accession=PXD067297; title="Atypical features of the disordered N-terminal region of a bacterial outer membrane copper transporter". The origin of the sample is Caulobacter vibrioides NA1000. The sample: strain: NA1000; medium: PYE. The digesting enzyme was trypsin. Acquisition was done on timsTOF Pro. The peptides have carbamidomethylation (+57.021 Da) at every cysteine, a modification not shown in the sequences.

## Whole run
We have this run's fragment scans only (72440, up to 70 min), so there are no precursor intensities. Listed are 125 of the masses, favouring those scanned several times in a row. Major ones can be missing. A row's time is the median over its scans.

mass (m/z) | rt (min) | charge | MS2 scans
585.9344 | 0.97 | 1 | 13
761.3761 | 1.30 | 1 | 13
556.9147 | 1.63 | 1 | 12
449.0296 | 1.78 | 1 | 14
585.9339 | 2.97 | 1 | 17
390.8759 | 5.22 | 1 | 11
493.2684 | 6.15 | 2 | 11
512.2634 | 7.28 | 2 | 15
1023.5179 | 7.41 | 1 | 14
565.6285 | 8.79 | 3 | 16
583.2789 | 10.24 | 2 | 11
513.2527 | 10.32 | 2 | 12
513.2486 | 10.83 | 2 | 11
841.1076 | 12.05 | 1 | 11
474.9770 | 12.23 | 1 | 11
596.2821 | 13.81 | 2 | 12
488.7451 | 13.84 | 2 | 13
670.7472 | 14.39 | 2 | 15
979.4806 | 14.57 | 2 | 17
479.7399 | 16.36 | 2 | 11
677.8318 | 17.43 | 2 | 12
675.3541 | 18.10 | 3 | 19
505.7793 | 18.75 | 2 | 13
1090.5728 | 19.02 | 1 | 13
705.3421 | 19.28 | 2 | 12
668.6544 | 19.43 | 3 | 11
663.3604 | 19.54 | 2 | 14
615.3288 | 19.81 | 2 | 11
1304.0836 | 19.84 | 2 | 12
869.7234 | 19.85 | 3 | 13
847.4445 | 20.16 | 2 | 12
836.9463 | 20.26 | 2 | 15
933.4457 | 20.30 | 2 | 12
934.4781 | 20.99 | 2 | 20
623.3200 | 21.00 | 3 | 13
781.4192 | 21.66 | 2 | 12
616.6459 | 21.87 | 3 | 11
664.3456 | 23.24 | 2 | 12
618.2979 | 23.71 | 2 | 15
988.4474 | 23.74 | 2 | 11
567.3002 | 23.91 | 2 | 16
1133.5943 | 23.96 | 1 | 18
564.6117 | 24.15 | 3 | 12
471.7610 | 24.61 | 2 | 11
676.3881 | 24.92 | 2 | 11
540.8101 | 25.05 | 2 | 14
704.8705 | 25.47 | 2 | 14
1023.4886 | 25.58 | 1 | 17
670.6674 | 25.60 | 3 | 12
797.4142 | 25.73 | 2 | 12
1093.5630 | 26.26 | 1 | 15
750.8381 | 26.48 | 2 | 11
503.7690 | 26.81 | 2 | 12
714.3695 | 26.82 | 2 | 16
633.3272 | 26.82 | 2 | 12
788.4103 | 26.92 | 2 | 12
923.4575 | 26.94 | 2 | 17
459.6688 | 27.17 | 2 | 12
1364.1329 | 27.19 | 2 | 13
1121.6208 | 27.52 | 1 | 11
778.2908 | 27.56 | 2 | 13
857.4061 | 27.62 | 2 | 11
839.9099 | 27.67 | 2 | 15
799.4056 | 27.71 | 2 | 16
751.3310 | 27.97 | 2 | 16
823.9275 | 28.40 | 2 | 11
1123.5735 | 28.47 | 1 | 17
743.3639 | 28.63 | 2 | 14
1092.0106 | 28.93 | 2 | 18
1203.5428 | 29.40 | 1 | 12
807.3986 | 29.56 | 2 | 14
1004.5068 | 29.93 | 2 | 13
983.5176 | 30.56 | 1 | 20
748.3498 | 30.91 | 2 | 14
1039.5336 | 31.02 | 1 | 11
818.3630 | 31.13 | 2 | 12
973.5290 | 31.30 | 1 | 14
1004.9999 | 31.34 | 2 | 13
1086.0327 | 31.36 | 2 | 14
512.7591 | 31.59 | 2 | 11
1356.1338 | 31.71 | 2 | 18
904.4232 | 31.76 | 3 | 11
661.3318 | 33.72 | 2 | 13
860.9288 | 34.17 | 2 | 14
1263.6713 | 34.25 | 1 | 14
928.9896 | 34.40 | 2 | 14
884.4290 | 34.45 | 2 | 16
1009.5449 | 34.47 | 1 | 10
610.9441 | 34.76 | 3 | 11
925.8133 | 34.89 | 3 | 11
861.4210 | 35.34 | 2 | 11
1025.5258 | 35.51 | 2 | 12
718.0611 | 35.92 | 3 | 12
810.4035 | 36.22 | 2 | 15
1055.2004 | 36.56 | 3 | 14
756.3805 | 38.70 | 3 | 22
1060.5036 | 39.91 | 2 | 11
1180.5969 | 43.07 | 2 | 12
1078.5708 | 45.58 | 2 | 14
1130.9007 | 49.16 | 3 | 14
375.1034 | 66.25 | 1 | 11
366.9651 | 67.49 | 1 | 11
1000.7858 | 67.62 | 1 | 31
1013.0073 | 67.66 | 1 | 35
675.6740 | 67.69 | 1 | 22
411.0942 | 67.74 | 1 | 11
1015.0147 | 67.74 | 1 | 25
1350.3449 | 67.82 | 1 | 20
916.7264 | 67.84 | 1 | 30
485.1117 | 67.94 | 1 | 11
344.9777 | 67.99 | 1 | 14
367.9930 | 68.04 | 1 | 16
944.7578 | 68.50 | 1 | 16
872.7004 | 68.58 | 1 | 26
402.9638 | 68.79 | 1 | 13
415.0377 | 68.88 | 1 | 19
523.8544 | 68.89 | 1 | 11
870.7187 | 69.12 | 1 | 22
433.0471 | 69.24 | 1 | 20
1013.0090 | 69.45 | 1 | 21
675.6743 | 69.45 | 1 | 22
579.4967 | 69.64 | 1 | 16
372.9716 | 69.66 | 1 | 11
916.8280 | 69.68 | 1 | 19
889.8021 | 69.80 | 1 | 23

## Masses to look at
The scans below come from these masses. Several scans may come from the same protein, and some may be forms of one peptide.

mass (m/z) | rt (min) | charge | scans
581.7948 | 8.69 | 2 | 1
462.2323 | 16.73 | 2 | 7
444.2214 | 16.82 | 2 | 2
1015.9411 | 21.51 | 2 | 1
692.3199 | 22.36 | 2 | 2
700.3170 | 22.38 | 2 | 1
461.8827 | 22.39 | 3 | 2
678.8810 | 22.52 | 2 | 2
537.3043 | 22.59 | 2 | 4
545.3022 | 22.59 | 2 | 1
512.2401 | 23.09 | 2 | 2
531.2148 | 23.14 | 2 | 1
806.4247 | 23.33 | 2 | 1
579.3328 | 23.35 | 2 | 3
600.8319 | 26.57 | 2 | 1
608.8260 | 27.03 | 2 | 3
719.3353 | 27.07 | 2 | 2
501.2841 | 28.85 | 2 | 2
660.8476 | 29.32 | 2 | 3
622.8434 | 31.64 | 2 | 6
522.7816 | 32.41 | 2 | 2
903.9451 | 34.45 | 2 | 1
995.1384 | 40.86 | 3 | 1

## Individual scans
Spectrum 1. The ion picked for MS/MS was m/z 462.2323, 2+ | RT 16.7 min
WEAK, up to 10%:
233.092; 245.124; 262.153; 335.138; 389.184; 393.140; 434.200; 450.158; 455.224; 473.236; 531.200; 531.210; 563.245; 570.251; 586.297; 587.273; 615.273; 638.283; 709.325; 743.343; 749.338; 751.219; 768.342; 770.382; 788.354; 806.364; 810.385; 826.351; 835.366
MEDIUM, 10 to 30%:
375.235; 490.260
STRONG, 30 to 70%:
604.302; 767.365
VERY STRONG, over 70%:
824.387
Explained peaks: 262.15 y2 +SR, 375.24 y3 +L, 490.26 y4 +D, 604.30 y5 +N, 767.37 y6 +Y, 824.39 y7 +G, 434.20 b4, 749.34 b7 +DLS, 245.12 y2-NH3, 473.24 y4-NH3, 586.30 y5-H2O, 587.27 y5-NH3, 531.21 b5-H2O, 393.14 int YND, 450.16 int GYND
Peptide call: VGYNDLSR
ID confidence: almost certain, 99%
Source protein: TonB-dependent receptor (CCNA_00451, A0A0H3C3S0)

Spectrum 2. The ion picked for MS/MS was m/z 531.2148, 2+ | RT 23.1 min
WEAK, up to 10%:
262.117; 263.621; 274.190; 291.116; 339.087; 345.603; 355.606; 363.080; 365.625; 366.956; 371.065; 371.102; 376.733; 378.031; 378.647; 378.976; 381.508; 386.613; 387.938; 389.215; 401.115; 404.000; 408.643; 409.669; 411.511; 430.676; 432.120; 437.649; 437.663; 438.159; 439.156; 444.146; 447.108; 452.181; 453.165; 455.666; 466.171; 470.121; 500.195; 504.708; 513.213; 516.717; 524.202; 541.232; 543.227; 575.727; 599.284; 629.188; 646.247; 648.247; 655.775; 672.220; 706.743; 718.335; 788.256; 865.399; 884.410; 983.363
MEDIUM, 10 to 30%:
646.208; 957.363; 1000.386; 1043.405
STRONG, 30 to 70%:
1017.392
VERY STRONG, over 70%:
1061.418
Explained peaks: 274.19 y2 +VR, 389.22 y3 +D, 378.65 y6^2 +DD(ca)V, 452.18 y7^2 +F, 1061.42 precursor
Peptide call: GTFDDVDVR, carrying a calcium ion in place of two protons (+37.947 Da) at an undetermined site
ID confidence: less likely, 35%
Other possibilities: something else (more likely than not, 65%)
Source protein: TonB-dependent receptor (CCNA_00451, A0A0H3C3S0), if the peptide is right

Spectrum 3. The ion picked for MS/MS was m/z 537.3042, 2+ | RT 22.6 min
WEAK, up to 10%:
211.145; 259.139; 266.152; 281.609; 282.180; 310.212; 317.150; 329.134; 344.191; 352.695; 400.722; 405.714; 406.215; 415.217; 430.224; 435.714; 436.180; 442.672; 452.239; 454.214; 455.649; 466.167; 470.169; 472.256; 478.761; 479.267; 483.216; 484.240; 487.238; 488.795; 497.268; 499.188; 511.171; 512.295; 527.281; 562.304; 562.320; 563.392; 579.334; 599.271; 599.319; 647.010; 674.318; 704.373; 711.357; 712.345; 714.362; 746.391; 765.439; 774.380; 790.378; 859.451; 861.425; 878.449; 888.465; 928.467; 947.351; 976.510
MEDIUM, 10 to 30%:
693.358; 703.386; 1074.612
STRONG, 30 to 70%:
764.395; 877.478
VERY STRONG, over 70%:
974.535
Explained peaks: 562.32 y5, 693.36 y6 +M, 764.40 y7 +A, 877.48 y8 +I, 974.54 y9 +P, 310.21 b3 +VPI, 512.30 b5 +AM, 599.32 b6 +S, 746.39 y7-H2O, 478.76 y9-H2O^2, 211.15 int PI, 282.18 int PIA
Peptide call: VPIAMSQTVK
ID confidence: almost certain, 99%
Source protein: TonB-dependent receptor (CCNA_00451, A0A0H3C3S0)

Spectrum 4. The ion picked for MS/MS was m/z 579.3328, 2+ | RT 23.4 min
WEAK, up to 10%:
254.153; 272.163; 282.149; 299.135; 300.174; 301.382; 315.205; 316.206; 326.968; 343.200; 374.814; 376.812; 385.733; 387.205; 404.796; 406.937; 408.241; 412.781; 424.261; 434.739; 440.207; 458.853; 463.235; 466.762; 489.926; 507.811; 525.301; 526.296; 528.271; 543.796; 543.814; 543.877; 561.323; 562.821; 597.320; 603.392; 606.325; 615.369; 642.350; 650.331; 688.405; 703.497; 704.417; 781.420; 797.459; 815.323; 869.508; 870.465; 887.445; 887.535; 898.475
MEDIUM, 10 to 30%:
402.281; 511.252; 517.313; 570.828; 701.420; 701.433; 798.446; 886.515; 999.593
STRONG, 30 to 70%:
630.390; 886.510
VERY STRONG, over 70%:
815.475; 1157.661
Explained peaks: 402.28 y3 +VKR, 517.31 y4 +D, 630.39 y5 +L, 701.43 y6 +A, 815.48 y7 +N, 408.24 y7^2, 886.51 y8 +A, 999.59 y9 +L, 543.81 y10^2 +S, 272.16 b3 +ASL, 343.20 b4 +A, 528.27 b6 +NA, 797.46 y7-H2O, 798.45 y7-NH3, 254.15 b3-H2O, 440.21 b5-NH3, 511.25 b6-NH3, 315.21 a4, 570.83 precursor-NH3^2, 1157.66 precursor
Peptide call: ASLANALDVKR
ID confidence: almost certain, 99%
Source protein: TonB-dependent receptor (CCNA_00451, A0A0H3C3S0)

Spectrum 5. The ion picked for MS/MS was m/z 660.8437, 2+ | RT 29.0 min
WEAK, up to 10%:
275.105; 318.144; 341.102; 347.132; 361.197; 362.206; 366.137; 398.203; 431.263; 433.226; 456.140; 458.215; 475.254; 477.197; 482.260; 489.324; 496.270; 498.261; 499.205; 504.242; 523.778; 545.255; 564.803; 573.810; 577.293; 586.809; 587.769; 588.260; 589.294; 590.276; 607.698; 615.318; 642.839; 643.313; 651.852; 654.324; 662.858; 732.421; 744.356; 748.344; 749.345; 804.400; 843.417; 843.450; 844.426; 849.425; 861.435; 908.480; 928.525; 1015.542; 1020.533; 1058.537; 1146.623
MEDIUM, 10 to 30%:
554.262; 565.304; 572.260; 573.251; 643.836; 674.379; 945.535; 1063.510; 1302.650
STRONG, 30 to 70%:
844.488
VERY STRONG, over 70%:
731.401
Explained peaks: 674.38 y6, 731.40 y7 +G, 844.49 y8 +L, 945.54 y9 +T, 1146.62 y11 +SN, 573.81 y11^2, 477.20 b5, 590.28 b6 +L, 928.53 y9-NH3, 564.80 y11-H2O^2, 565.30 y11-NH3^2, 572.26 b6-H2O, 573.25 b6-NH3
Peptide call: SSSNTLGDASLLR
ID confidence: more likely than not, 75%
Other possibilities: something else (less likely, 25%)
Source protein: TonB-dependent receptor (CCNA_00451, A0A0H3C3S0), if the peptide is right

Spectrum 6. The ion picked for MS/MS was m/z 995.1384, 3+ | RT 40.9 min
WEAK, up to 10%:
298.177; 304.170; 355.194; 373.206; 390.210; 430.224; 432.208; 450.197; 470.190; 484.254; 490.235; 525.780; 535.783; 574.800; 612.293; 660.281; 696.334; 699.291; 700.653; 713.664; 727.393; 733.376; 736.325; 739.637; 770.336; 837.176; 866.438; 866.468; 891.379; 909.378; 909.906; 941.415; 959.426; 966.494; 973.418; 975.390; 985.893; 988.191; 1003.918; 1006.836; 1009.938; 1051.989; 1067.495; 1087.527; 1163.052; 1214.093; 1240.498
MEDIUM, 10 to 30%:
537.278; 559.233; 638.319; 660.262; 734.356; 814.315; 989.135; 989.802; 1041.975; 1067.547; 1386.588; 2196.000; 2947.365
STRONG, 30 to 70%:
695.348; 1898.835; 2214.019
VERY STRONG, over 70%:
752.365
Explained peaks: 390.21 y3 +SQR, 537.28 y4 +F, 638.32 y5 +T, 695.35 y6 +G, 752.37 y7 +G, 966.49 y9 +TL, 1067.55 y10 +T, 559.23 b5, 660.28 b6 +T, 1386.59 b13, 734.36 y7-H2O, 574.80 y11-H2O^2, 470.19 b4-H2O, 699.29 b7-H2O, 814.32 b8-NH3, 1898.84 b18-H2O, 2214.02 b21-H2O, 989.14 precursor-H2O^3, 373.21 int TTLG, 432.21 int TTQT
Peptide call: TEQEATGNYSTGFTTQTVTTLGGTFSQR
ID confidence: highly likely, 90%
Source protein: TonB-dependent receptor (CCNA_00451, A0A0H3C3S0)

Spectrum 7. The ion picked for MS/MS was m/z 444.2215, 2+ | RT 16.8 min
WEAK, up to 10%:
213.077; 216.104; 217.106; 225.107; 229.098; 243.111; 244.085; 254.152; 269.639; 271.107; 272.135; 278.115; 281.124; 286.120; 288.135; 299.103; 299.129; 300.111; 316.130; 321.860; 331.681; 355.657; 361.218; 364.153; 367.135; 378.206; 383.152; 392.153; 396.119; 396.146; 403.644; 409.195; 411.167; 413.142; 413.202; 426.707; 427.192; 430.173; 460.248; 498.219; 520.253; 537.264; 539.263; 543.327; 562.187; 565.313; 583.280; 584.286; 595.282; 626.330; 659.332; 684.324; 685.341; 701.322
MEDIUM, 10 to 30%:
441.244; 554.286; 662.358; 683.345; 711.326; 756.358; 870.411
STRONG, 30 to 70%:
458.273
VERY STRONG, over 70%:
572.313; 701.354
Explained peaks: 361.22 y3 +SVR, 458.27 y4 +P, 572.31 y5 +N, 701.35 y6 +E, 316.13 b2 +WE, 430.17 b3 +N, 441.24 y4-NH3, 683.35 y6-H2O, 684.32 y6-NH3, 413.14 b3-NH3, 288.14 a2
Peptide call: WENPSVR
ID confidence: highly likely, 95%
Source protein: TonB-dependent receptor (CCNA_00451, A0A0H3C3S0)

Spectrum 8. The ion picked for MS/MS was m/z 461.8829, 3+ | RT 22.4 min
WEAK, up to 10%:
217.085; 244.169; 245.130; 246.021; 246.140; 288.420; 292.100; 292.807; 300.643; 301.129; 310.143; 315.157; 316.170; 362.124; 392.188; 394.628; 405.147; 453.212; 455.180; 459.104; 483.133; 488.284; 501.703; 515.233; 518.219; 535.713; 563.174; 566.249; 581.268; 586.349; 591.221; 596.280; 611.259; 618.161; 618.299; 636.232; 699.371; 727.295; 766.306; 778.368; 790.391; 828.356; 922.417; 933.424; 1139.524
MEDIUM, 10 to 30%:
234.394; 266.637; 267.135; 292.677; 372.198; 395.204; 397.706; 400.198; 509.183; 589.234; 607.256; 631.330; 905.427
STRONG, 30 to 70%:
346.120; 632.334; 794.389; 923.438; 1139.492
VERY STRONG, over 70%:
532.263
Explained peaks: 395.20 y3 +YGR, 532.26 y4 +H, 266.64 y4^2, 631.33 y5 +V, 316.17 y5^2, 794.39 y6 +Y, 397.71 y6^2, 923.44 y7 +E, 1139.52 y9 +SE, 245.13 b2 +MI, 515.23 y4-NH3, 905.43 y7-H2O, 453.21 y7-H2O^2, 618.30 y10-NH3^2, 400.20 int YVH
Peptide call: MISEEYVHYGR
ID confidence: almost certain, 99%
Source protein: TonB-dependent receptor (CCNA_00451, A0A0H3C3S0)

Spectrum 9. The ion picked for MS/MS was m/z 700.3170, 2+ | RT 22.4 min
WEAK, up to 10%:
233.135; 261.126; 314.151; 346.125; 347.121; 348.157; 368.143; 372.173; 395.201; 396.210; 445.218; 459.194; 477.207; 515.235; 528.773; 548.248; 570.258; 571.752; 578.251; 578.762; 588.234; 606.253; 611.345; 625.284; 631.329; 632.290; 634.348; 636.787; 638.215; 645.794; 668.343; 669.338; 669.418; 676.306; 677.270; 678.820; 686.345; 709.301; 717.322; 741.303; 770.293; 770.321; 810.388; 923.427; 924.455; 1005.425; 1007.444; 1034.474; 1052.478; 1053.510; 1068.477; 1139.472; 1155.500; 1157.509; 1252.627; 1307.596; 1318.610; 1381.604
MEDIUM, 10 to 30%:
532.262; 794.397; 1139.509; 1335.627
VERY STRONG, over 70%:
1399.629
Compared with scan 8, this peptide measures about 15.99 Da heavier. Recurring here: scan 8's y3, y4, y5, y6, y7 and y9. Shifted by that mass: that scan's b2 to 261.13.
Explained peaks: 395.20 y3 +YGR, 532.26 y4 +H, 631.33 y5 +V, 794.40 y6 +Y, 923.43 y7 +E, 1052.48 y8 +E, 1139.51 y9 +S, 570.26 y9^2, 261.13 b2 +M(ox)I, 348.16 b3 +S, 477.21 b4 +E, 606.25 b5 +E, 1005.43 b8 +YVH, 515.24 y4-NH3, 1034.47 y8-H2O, 459.19 b4-H2O, 588.23 b5-H2O, 233.14 a2, 578.25 a5, 1399.63 precursor, 346.13 int SEE
Peptide call: M(ox)ISEEYVHYGR
ID confidence: almost certain, 99%
Source protein: TonB-dependent receptor (CCNA_00451, A0A0H3C3S0)

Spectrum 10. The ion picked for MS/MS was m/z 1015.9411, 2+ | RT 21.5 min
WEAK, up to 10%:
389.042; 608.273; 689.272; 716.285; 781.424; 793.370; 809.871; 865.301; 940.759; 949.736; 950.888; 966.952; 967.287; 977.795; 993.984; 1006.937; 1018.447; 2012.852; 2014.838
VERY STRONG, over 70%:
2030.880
Explained peaks: 608.27 y5, 793.37 y7 +NA, 1006.94 precursor-H2O^2, 2030.88 precursor
Peptide call: QKLGYDCNCVNANGDFR
ID confidence: about even, 60%
Other possibilities: something else (about even, 40%)
Source protein: TonB-dependent receptor (CCNA_00451, A0A0H3C3S0), if the peptide is right

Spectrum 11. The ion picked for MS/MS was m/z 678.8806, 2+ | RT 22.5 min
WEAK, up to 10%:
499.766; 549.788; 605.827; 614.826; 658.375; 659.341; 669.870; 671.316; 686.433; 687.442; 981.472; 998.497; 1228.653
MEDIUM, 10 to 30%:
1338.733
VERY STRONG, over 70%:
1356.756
Explained peaks: 686.43 y6, 671.32 b5, 998.50 b8 +LVD, 605.83 b10^2 +VI, 981.47 b8-NH3, 669.87 precursor-H2O^2, 1356.76 precursor
Peptide call: RRENDLVDVIK
ID confidence: highly likely, 90%
Source protein: TonB-dependent receptor (CCNA_00451, A0A0H3C3S0)

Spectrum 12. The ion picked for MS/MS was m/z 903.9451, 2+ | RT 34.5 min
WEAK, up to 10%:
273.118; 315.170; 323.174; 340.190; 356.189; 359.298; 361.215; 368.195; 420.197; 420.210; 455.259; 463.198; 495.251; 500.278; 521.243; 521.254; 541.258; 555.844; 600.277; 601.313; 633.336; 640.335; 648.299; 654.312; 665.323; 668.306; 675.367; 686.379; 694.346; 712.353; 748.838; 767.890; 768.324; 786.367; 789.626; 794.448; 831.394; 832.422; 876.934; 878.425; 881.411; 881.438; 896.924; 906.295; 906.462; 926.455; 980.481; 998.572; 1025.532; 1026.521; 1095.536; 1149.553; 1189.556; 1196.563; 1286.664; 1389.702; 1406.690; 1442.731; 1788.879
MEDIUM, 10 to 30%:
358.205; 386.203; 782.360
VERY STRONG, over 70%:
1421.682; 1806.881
Explained peaks: 420.21 y4, 521.25 y5 +T, 782.36 y7 +NF, 881.44 y8 +V, 1095.54 y10 +DV, 1196.56 y11 +T, 1421.68 y13 +PQ, 767.89 y14^2 +L, 273.12 b4, 386.20 b5 +L, 712.35 b8 +PQT, 926.46 b10 +DV, 1025.53 b11 +V, 654.31 y12-NH3^2, 368.20 b5-H2O, 694.35 b8-H2O, 358.21 a5, 1806.88 precursor, 541.26 int PQTDV
Peptide call: SGAGLPQTDVVNFTADSK
ID confidence: highly likely, 90%
Source protein: TonB-dependent receptor (CCNA_00451, A0A0H3C3S0)

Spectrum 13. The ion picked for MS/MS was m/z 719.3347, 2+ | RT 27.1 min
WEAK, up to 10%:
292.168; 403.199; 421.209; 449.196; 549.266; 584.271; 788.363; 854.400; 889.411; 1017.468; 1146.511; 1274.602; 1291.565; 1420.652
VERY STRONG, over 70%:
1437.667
Explained peaks: 549.27 y4, 854.40 y7 +GFT, 1017.47 y8 +Y, 1146.51 y9 +E, 1274.60 y10 +K, 292.17 b2 +YK, 421.21 b3 +E, 584.27 b4 +Y, 788.36 b6 +GF, 889.41 b7 +T, 1291.57 b10 +SWE, 403.20 b3-H2O, 1437.67 precursor
Peptide call: YKEYGFTSWEK
ID confidence: almost certain, 99%
Source protein: TonB-dependent receptor (CCNA_00451, A0A0H3C3S0)

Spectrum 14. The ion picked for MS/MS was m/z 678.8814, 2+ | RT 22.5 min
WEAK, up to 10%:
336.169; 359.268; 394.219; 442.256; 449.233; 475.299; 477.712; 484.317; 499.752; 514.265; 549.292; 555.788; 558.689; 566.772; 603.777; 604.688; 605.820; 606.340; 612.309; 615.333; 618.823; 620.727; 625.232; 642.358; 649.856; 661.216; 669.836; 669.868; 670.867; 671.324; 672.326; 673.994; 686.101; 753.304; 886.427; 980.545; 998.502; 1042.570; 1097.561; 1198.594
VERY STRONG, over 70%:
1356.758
Same precursor as scan 11 and at about the same time. Shared peaks include that scan's b5, b8 and b10^2.
Explained peaks: 359.27 y3 +VIK, 442.26 b3 +RRE, 671.32 b5 +ND, 336.17 b5^2, 998.50 b8 +LVD, 499.75 b8^2, 1097.56 b9 +V, 549.29 b9^2, 605.82 b10^2 +I, 514.27 y9-NH3^2, 669.87 precursor-H2O^2, 1356.76 precursor
Peptide call: RRENDLVDVIK
ID confidence: almost certain, 98%
Source protein: TonB-dependent receptor (CCNA_00451, A0A0H3C3S0)

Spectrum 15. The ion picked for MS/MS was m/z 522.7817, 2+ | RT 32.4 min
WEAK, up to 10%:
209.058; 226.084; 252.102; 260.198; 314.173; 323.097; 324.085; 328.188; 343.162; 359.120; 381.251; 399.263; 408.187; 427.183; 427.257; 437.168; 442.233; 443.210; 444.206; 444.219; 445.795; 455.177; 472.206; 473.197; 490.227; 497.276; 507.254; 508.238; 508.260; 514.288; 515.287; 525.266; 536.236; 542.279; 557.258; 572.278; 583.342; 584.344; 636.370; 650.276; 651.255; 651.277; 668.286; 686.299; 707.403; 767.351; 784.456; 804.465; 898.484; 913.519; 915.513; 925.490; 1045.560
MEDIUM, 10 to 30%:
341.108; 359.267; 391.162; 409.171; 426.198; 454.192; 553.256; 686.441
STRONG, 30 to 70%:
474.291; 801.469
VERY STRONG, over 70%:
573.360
Against scan 11, this peptide measures about 312.20 Da lighter. The peaks in common include scan 11's y6. Moved by the same mass: that scan's b5 to 359.12 (b3 here), b8 to 686.30 (b6 here).
Explained peaks: 260.20 y2 +IK, 359.27 y3 +V, 474.29 y4 +D, 573.36 y5 +V, 686.44 y6 +L, 801.47 y7 +D, 915.51 y8 +N, 359.12 b3 +END, 472.21 b4 +L, 686.30 b6 +VD, 784.46 y7-NH3, 898.48 y8-NH3, 226.08 b2-H2O, 341.11 b3-H2O, 454.19 b4-H2O, 455.18 b4-NH3, 553.26 b5-H2O, 668.29 b6-H2O, 767.35 b7-H2O, 444.21 a4, 314.17 int VDV, 328.19 int DLV, 343.16 int NDL, 427.26 int LVDV, 442.23 int NDLV, 443.21 int DLVD
Peptide call: ENDLVDVIK
ID confidence: almost certain, 99%
Source protein: TonB-dependent receptor (CCNA_00451, A0A0H3C3S0)

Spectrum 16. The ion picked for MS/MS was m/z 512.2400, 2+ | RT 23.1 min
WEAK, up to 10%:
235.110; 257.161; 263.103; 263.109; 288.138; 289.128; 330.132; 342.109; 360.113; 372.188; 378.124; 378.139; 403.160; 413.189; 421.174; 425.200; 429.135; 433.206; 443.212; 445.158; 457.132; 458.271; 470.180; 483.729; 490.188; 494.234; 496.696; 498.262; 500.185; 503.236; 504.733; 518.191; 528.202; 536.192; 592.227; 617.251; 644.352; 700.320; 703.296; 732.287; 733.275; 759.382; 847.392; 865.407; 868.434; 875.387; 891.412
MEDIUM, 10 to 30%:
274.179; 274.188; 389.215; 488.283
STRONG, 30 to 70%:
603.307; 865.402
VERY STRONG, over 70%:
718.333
Explained peaks: 274.19 y2 +VR, 389.22 y3 +D, 488.28 y4 +V, 603.31 y5 +D, 718.33 y6 +D, 865.41 y7 +F, 433.21 y7^2, 483.73 y8^2 +T, 421.17 b4, 536.19 b5 +D, 257.16 y2-NH3, 372.19 y3-NH3, 700.32 y6-H2O, 847.39 y7-H2O, 288.14 b3-H2O, 403.16 b4-H2O, 518.19 b5-H2O, 617.25 b6-H2O, 732.29 b7-H2O, 503.24 precursor-H2O^2, 235.11 int FD-CO, 263.10 int FD, 330.13 int DDV, 445.16 int DDVD
Peptide call: GTFDDVDVR
ID confidence: almost certain, 99%
Source protein: TonB-dependent receptor (CCNA_00451, A0A0H3C3S0)

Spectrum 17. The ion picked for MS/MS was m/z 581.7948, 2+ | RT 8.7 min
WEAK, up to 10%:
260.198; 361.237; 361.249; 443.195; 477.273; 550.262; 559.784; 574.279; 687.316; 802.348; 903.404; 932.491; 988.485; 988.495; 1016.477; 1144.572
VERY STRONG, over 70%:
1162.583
Explained peaks: 260.20 y2 +LK, 361.25 y3 +T, 932.49 y7, 550.26 b4, 687.32 b5 +H, 802.35 b6 +D, 903.40 b7 +T, 1016.48 b8 +L, 443.20 b7-H2O^2, 988.49 a8, 1162.58 precursor
Peptide call: TEYRHDTLK
ID confidence: almost certain, 99%
Source protein: TonB-dependent receptor (CCNA_00451, A0A0H3C3S0)

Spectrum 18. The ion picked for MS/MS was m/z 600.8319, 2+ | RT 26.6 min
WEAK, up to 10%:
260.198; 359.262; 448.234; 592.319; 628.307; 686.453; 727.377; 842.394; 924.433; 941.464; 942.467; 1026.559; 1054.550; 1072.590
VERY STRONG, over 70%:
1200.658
Compared with scan 14, this peptide measures about 156.10 Da lighter. Recurring here: scan 14's y3. Moved by the same mass: that scan's b8 to 842.39 (b7 here), b9 to 941.46 (b8 here).
Explained peaks: 260.20 y2 +IK, 359.26 y3 +V, 686.45 y6 +LVD, 628.31 b5, 727.38 b6 +V, 842.39 b7 +D, 941.46 b8 +V, 1054.55 b9 +I, 1026.56 y9-H2O, 924.43 b8-NH3, 592.32 precursor-NH3^2, 1200.66 precursor
Peptide call: RENDLVDVIK
ID confidence: almost certain, 99%
Source protein: TonB-dependent receptor (CCNA_00451, A0A0H3C3S0)

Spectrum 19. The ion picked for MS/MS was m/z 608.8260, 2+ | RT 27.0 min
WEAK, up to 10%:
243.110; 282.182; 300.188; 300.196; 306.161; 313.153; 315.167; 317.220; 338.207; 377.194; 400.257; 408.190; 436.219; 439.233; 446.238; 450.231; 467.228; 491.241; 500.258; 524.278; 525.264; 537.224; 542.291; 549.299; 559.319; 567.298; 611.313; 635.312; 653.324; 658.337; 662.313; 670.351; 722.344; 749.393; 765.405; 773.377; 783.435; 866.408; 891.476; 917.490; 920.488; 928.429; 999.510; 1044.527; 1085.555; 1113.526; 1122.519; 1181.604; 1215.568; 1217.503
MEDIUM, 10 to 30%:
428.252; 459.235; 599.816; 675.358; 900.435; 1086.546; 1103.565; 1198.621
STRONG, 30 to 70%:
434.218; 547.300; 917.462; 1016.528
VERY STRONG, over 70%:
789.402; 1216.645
Explained peaks: 306.16 y2 +MR, 377.19 y3 +A, 434.22 y4 +G, 547.30 y5 +L, 675.36 y6 +Q, 789.40 y7 +N, 917.46 y8 +Q, 459.24 y8^2, 1016.53 y9 +V, 1103.57 y10 +S, 300.20 b3 +LSV, 428.25 b4 +Q, 542.29 b5 +N, 670.35 b6 +Q, 783.44 b7 +L, 658.34 y6-NH3, 900.44 y8-NH3, 999.51 y9-NH3, 500.26 y9-NH3^2, 1085.56 y10-H2O, 1086.55 y10-NH3, 282.18 b3-H2O, 524.28 b5-H2O, 525.26 b5-NH3, 653.32 b6-NH3, 400.26 a4, 599.82 precursor-H2O^2, 1216.65 precursor, 243.11 int QN, 315.17 int SVQ
Peptide call: LSVQNQLGAMR
ID confidence: almost certain, 99%
Source protein: TonB-dependent receptor (CCNA_00451, A0A0H3C3S0)

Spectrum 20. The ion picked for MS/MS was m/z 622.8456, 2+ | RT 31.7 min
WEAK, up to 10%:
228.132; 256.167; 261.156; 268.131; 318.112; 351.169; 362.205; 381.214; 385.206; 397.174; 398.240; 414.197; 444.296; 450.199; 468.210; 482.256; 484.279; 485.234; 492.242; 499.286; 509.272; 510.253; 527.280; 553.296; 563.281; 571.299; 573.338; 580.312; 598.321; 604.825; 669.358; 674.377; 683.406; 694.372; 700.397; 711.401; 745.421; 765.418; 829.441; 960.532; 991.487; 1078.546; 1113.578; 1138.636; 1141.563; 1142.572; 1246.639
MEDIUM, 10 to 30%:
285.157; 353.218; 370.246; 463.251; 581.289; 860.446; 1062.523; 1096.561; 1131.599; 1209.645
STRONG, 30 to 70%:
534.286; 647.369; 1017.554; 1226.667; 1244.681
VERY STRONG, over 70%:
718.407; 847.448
Explained peaks: 261.16 y3 +GGK, 362.21 y4 +T, 463.25 y5 +T, 534.29 y6 +A, 647.37 y7 +L, 718.41 y8 +A, 847.45 y9 +E, 960.53 y10 +L, 1017.55 y11 +G, 1131.60 y12 +N, 228.13 b2 +LN, 285.16 b3 +G, 398.24 b4 +L, 527.28 b5 +E, 598.32 b6 +A, 711.40 b7 +L, 700.40 y8-H2O, 829.44 y9-H2O, 1113.58 y12-H2O, 268.13 b3-NH3, 381.21 b4-NH3, 509.27 b5-H2O, 510.25 b5-NH3, 580.31 b6-H2O, 581.29 b6-NH3, 694.37 b7-NH3, 765.42 b8-NH3, 370.25 a4, 499.29 a5, 683.41 a7, 1244.68 precursor, 256.17 int ALA, 385.21 int EALA, 414.20 int NGLE
Peptide call: LNGLEALATTGGK
ID confidence: almost certain, 99%
Source protein: TonB-dependent receptor (CCNA_00451, A0A0H3C3S0)

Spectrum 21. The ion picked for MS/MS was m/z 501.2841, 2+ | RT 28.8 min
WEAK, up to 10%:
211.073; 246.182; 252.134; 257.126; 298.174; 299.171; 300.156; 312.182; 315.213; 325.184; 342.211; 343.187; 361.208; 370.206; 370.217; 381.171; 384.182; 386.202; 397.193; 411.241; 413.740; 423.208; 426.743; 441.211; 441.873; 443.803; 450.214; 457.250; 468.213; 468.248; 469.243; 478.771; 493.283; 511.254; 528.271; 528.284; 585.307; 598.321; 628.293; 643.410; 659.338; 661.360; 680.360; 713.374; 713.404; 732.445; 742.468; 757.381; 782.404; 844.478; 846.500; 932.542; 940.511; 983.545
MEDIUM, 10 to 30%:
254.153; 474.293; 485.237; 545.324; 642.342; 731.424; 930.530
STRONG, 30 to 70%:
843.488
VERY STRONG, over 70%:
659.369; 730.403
Against scan 4, this peptide measures about 156.10 Da lighter. Recurring here: that scan's b6. Shifted by that mass: scan 4's y3 to 246.18 (y2 here), y4 to 361.21 (y3 here), y5 to 474.29 (y4 here), y6 to 545.32 (y5 here), y7 to 659.37 (y6 here).
Explained peaks: 246.18 y2 +VK, 361.21 y3 +D, 474.29 y4 +L, 545.32 y5 +A, 659.37 y6 +N, 730.40 y7 +A, 843.49 y8 +L, 930.53 y9 +S, 457.25 b5, 528.28 b6 +A, 642.34 y6-NH3, 713.37 y7-NH3, 413.74 y8-NH3^2, 254.15 b3-H2O, 325.18 b4-H2O, 511.25 b6-NH3, 257.13 int ANA, 299.17 int LAN, 300.16 int ALD, 386.20 int SLAN
Peptide call: ASLANALDVK
ID confidence: almost certain, 99%
Source protein: TonB-dependent receptor (CCNA_00451, A0A0H3C3S0)

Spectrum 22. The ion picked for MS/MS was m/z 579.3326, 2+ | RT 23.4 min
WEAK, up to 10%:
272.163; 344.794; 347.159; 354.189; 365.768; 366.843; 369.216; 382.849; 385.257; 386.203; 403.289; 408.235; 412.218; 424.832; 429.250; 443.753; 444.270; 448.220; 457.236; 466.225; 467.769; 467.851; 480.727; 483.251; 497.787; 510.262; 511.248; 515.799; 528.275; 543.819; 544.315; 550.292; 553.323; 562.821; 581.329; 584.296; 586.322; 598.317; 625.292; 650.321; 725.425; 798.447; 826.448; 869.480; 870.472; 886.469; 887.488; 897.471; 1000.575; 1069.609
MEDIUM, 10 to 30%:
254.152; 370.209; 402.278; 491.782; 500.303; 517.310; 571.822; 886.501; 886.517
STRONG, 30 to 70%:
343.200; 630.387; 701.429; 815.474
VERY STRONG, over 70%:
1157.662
Same precursor as scan 4 and at about the same time. Shared peaks include that scan's y3, y4, y5, y6, y7, y7^2, y8 and y10^2.
Explained peaks: 402.28 y3 +VKR, 517.31 y4 +D, 630.39 y5 +L, 701.43 y6 +A, 815.47 y7 +N, 408.24 y7^2, 886.52 y8 +A, 443.75 y8^2, 500.30 y9^2 +L, 543.82 y10^2 +S, 272.16 b3 +ASL, 343.20 b4 +A, 457.24 b5 +N, 528.28 b6 +A, 385.26 y3-NH3, 798.45 y7-NH3, 869.48 y8-NH3, 491.78 y9-NH3^2, 1069.61 y10-NH3, 254.15 b3-H2O, 510.26 b6-H2O, 511.25 b6-NH3, 1157.66 precursor, 370.21 int LANA, 386.20 int SLAN, 544.32 y10^2 M+1
Peptide call: ASLANALDVKR
ID confidence: almost certain, 99%
Source protein: TonB-dependent receptor (CCNA_00451, A0A0H3C3S0)

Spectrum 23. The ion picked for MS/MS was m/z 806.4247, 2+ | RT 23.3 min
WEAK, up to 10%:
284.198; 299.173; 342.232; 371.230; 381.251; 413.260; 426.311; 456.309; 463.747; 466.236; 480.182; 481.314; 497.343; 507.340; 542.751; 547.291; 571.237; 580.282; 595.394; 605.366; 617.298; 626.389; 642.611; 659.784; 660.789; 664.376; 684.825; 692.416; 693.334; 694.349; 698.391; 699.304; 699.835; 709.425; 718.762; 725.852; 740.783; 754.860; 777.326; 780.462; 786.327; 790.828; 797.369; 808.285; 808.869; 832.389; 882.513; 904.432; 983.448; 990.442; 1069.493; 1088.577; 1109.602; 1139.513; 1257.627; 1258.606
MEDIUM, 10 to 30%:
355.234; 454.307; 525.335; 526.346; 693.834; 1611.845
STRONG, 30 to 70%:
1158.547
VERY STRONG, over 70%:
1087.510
Explained peaks: 617.30 y5, 832.39 y7 +TN, 990.44 y9 +SA, 1087.51 y10 +P, 1158.55 y11 +A, 1257.63 y12 +V, 693.33 y13^2 +Q, 355.23 b3 +LIQ, 454.31 b4 +V, 525.34 b5 +A, 709.43 b7 +PS, 780.46 b8 +A, 1109.60 b11 +TNN, 1069.49 y10-H2O, 684.83 y13-NH3^2, 605.37 b6-NH3, 497.34 a5, 1611.85 precursor, 299.17 int QVA
Peptide call: LIQVAPSATNNNDVR
ID confidence: almost certain, 99%
Source protein: TonB-dependent receptor (CCNA_00451, A0A0H3C3S0)

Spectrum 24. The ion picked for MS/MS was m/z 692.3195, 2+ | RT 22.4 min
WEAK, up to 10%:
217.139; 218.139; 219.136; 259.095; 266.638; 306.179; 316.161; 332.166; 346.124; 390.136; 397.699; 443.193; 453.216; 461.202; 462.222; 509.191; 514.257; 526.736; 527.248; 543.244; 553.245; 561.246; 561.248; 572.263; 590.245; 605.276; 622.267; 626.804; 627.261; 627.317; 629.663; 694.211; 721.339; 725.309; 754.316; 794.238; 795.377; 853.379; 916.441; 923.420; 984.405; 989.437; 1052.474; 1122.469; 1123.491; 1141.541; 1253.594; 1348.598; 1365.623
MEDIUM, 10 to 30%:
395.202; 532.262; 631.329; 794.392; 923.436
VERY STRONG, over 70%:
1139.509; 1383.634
Same neutral mass as scan 8, in a different charge state and at about the same time. The peaks in common include that scan's y3, y4, y5, y6, y6^2, y7 and y9.
Explained peaks: 395.20 y3 +YGR, 532.26 y4 +H, 631.33 y5 +V, 794.39 y6 +Y, 397.70 y6^2, 923.44 y7 +E, 462.22 y7^2, 1052.47 y8 +E, 526.74 y8^2, 1139.51 y9 +S, 626.80 y10^2 +I, 332.17 b3 +MIS, 461.20 b4 +E, 590.25 b5 +E, 989.44 b8 +YVH, 453.22 y7-H2O^2, 1122.47 y9-NH3, 561.25 y9-H2O^2, 443.19 b4-H2O, 217.14 a2, 1383.63 precursor, 346.12 int SEE
Peptide call: MISEEYVHYGR
ID confidence: almost certain, 99%
Source protein: TonB-dependent receptor (CCNA_00451, A0A0H3C3S0)

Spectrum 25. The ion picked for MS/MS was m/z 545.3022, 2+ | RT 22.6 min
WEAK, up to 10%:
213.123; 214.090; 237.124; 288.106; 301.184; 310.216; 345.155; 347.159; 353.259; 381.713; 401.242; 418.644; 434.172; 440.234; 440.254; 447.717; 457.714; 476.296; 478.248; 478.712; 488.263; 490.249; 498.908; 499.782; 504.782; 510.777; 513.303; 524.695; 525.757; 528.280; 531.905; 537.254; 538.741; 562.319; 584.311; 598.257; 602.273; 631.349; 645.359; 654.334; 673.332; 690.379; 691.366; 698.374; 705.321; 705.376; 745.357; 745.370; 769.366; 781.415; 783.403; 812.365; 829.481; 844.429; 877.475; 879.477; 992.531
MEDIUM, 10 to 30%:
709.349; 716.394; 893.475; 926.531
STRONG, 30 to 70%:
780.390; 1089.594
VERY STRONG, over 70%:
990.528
Compared with scan 3, the neutral mass is about 16.00 Da heavier. The peaks in common include scan 3's b3 and y5. Shifted by that mass: scan 3's b5 to 528.28, y6 to 709.35, y7 to 780.39, y8 to 893.48, y9 to 990.53.
Explained peaks: 562.32 y5, 709.35 y6 +M(ox), 780.39 y7 +A, 893.48 y8 +I, 990.53 y9 +P, 310.22 b3 +VPI, 528.28 b5 +AM(ox), 844.43 b8 +SQT, 645.36 y6-CH4SO, 716.39 y7-CH4SO, 829.48 y8-CH4SO, 926.53 y9-CH4SO, 513.30 precursor-CH4SO^2, 1089.59 precursor, 434.17 int AM(ox)SQ
Peptide call: VPIAM(ox)SQTVK
ID confidence: almost certain, 99%
Source protein: TonB-dependent receptor (CCNA_00451, A0A0H3C3S0)

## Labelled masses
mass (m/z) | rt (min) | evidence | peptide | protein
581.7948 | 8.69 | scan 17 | TEYRHDTLK | TonB-dependent receptor (A0A0H3C3S0)
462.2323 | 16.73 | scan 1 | VGYNDLSR | TonB-dependent receptor (A0A0H3C3S0)
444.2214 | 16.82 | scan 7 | WENPSVR | TonB-dependent receptor (A0A0H3C3S0)
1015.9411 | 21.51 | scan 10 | QKLGYDCNCVNANGDFR (uncertain) | TonB-dependent receptor (A0A0H3C3S0), if the peptide is right
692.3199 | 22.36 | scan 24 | MISEEYVHYGR | TonB-dependent receptor (A0A0H3C3S0)
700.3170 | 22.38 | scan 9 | M(ox)ISEEYVHYGR | TonB-dependent receptor (A0A0H3C3S0)
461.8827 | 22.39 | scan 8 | MISEEYVHYGR | TonB-dependent receptor (A0A0H3C3S0)
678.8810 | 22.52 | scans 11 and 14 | RRENDLVDVIK | TonB-dependent receptor (A0A0H3C3S0)
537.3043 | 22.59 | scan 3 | VPIAMSQTVK | TonB-dependent receptor (A0A0H3C3S0)
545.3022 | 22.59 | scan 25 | VPIAM(ox)SQTVK | TonB-dependent receptor (A0A0H3C3S0)
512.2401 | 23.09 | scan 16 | GTFDDVDVR | TonB-dependent receptor (A0A0H3C3S0)
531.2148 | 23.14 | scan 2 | GTFDDVDVR with a calcium ion in place of two protons (+37.947 Da) (unlocalised) (only a guess) | TonB-dependent receptor (A0A0H3C3S0), if the peptide is right
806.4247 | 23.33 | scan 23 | LIQVAPSATNNNDVR | TonB-dependent receptor (A0A0H3C3S0)
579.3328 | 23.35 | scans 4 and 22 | ASLANALDVKR | TonB-dependent receptor (A0A0H3C3S0)
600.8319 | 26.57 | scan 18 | RENDLVDVIK | TonB-dependent receptor (A0A0H3C3S0)
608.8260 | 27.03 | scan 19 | LSVQNQLGAMR | TonB-dependent receptor (A0A0H3C3S0)
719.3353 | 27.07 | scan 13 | YKEYGFTSWEK | TonB-dependent receptor (A0A0H3C3S0)
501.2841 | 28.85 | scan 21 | ASLANALDVK | TonB-dependent receptor (A0A0H3C3S0)
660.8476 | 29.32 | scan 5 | SSSNTLGDASLLR (uncertain) | TonB-dependent receptor (A0A0H3C3S0), if the peptide is right
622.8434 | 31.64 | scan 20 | LNGLEALATTGGK | TonB-dependent receptor (A0A0H3C3S0)
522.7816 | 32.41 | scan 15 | ENDLVDVIK | TonB-dependent receptor (A0A0H3C3S0)
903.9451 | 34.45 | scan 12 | SGAGLPQTDVVNFTADSK | TonB-dependent receptor (A0A0H3C3S0)
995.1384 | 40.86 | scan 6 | TEQEATGNYSTGFTTQTVTTLGGTFSQR | TonB-dependent receptor (A0A0H3C3S0)

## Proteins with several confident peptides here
- Scans 1, 3, 4, 6, 7, 8, 9, 11, 12, 13, 14, 15, 16, 17, 18, 19, 20, 21, 22, 23, 24 and 25: 17 peptides of TonB-dependent receptor (CCNA_00451, A0A0H3C3S0). These scans cover residues 54-74, 122-134, 199-206, 250-256, 374-391, 397-414, 536-546, 626-636, 671-708, 937-951 and 993-1003 of its 1013 residues. Scans 2, 5 and 10 may belong here too.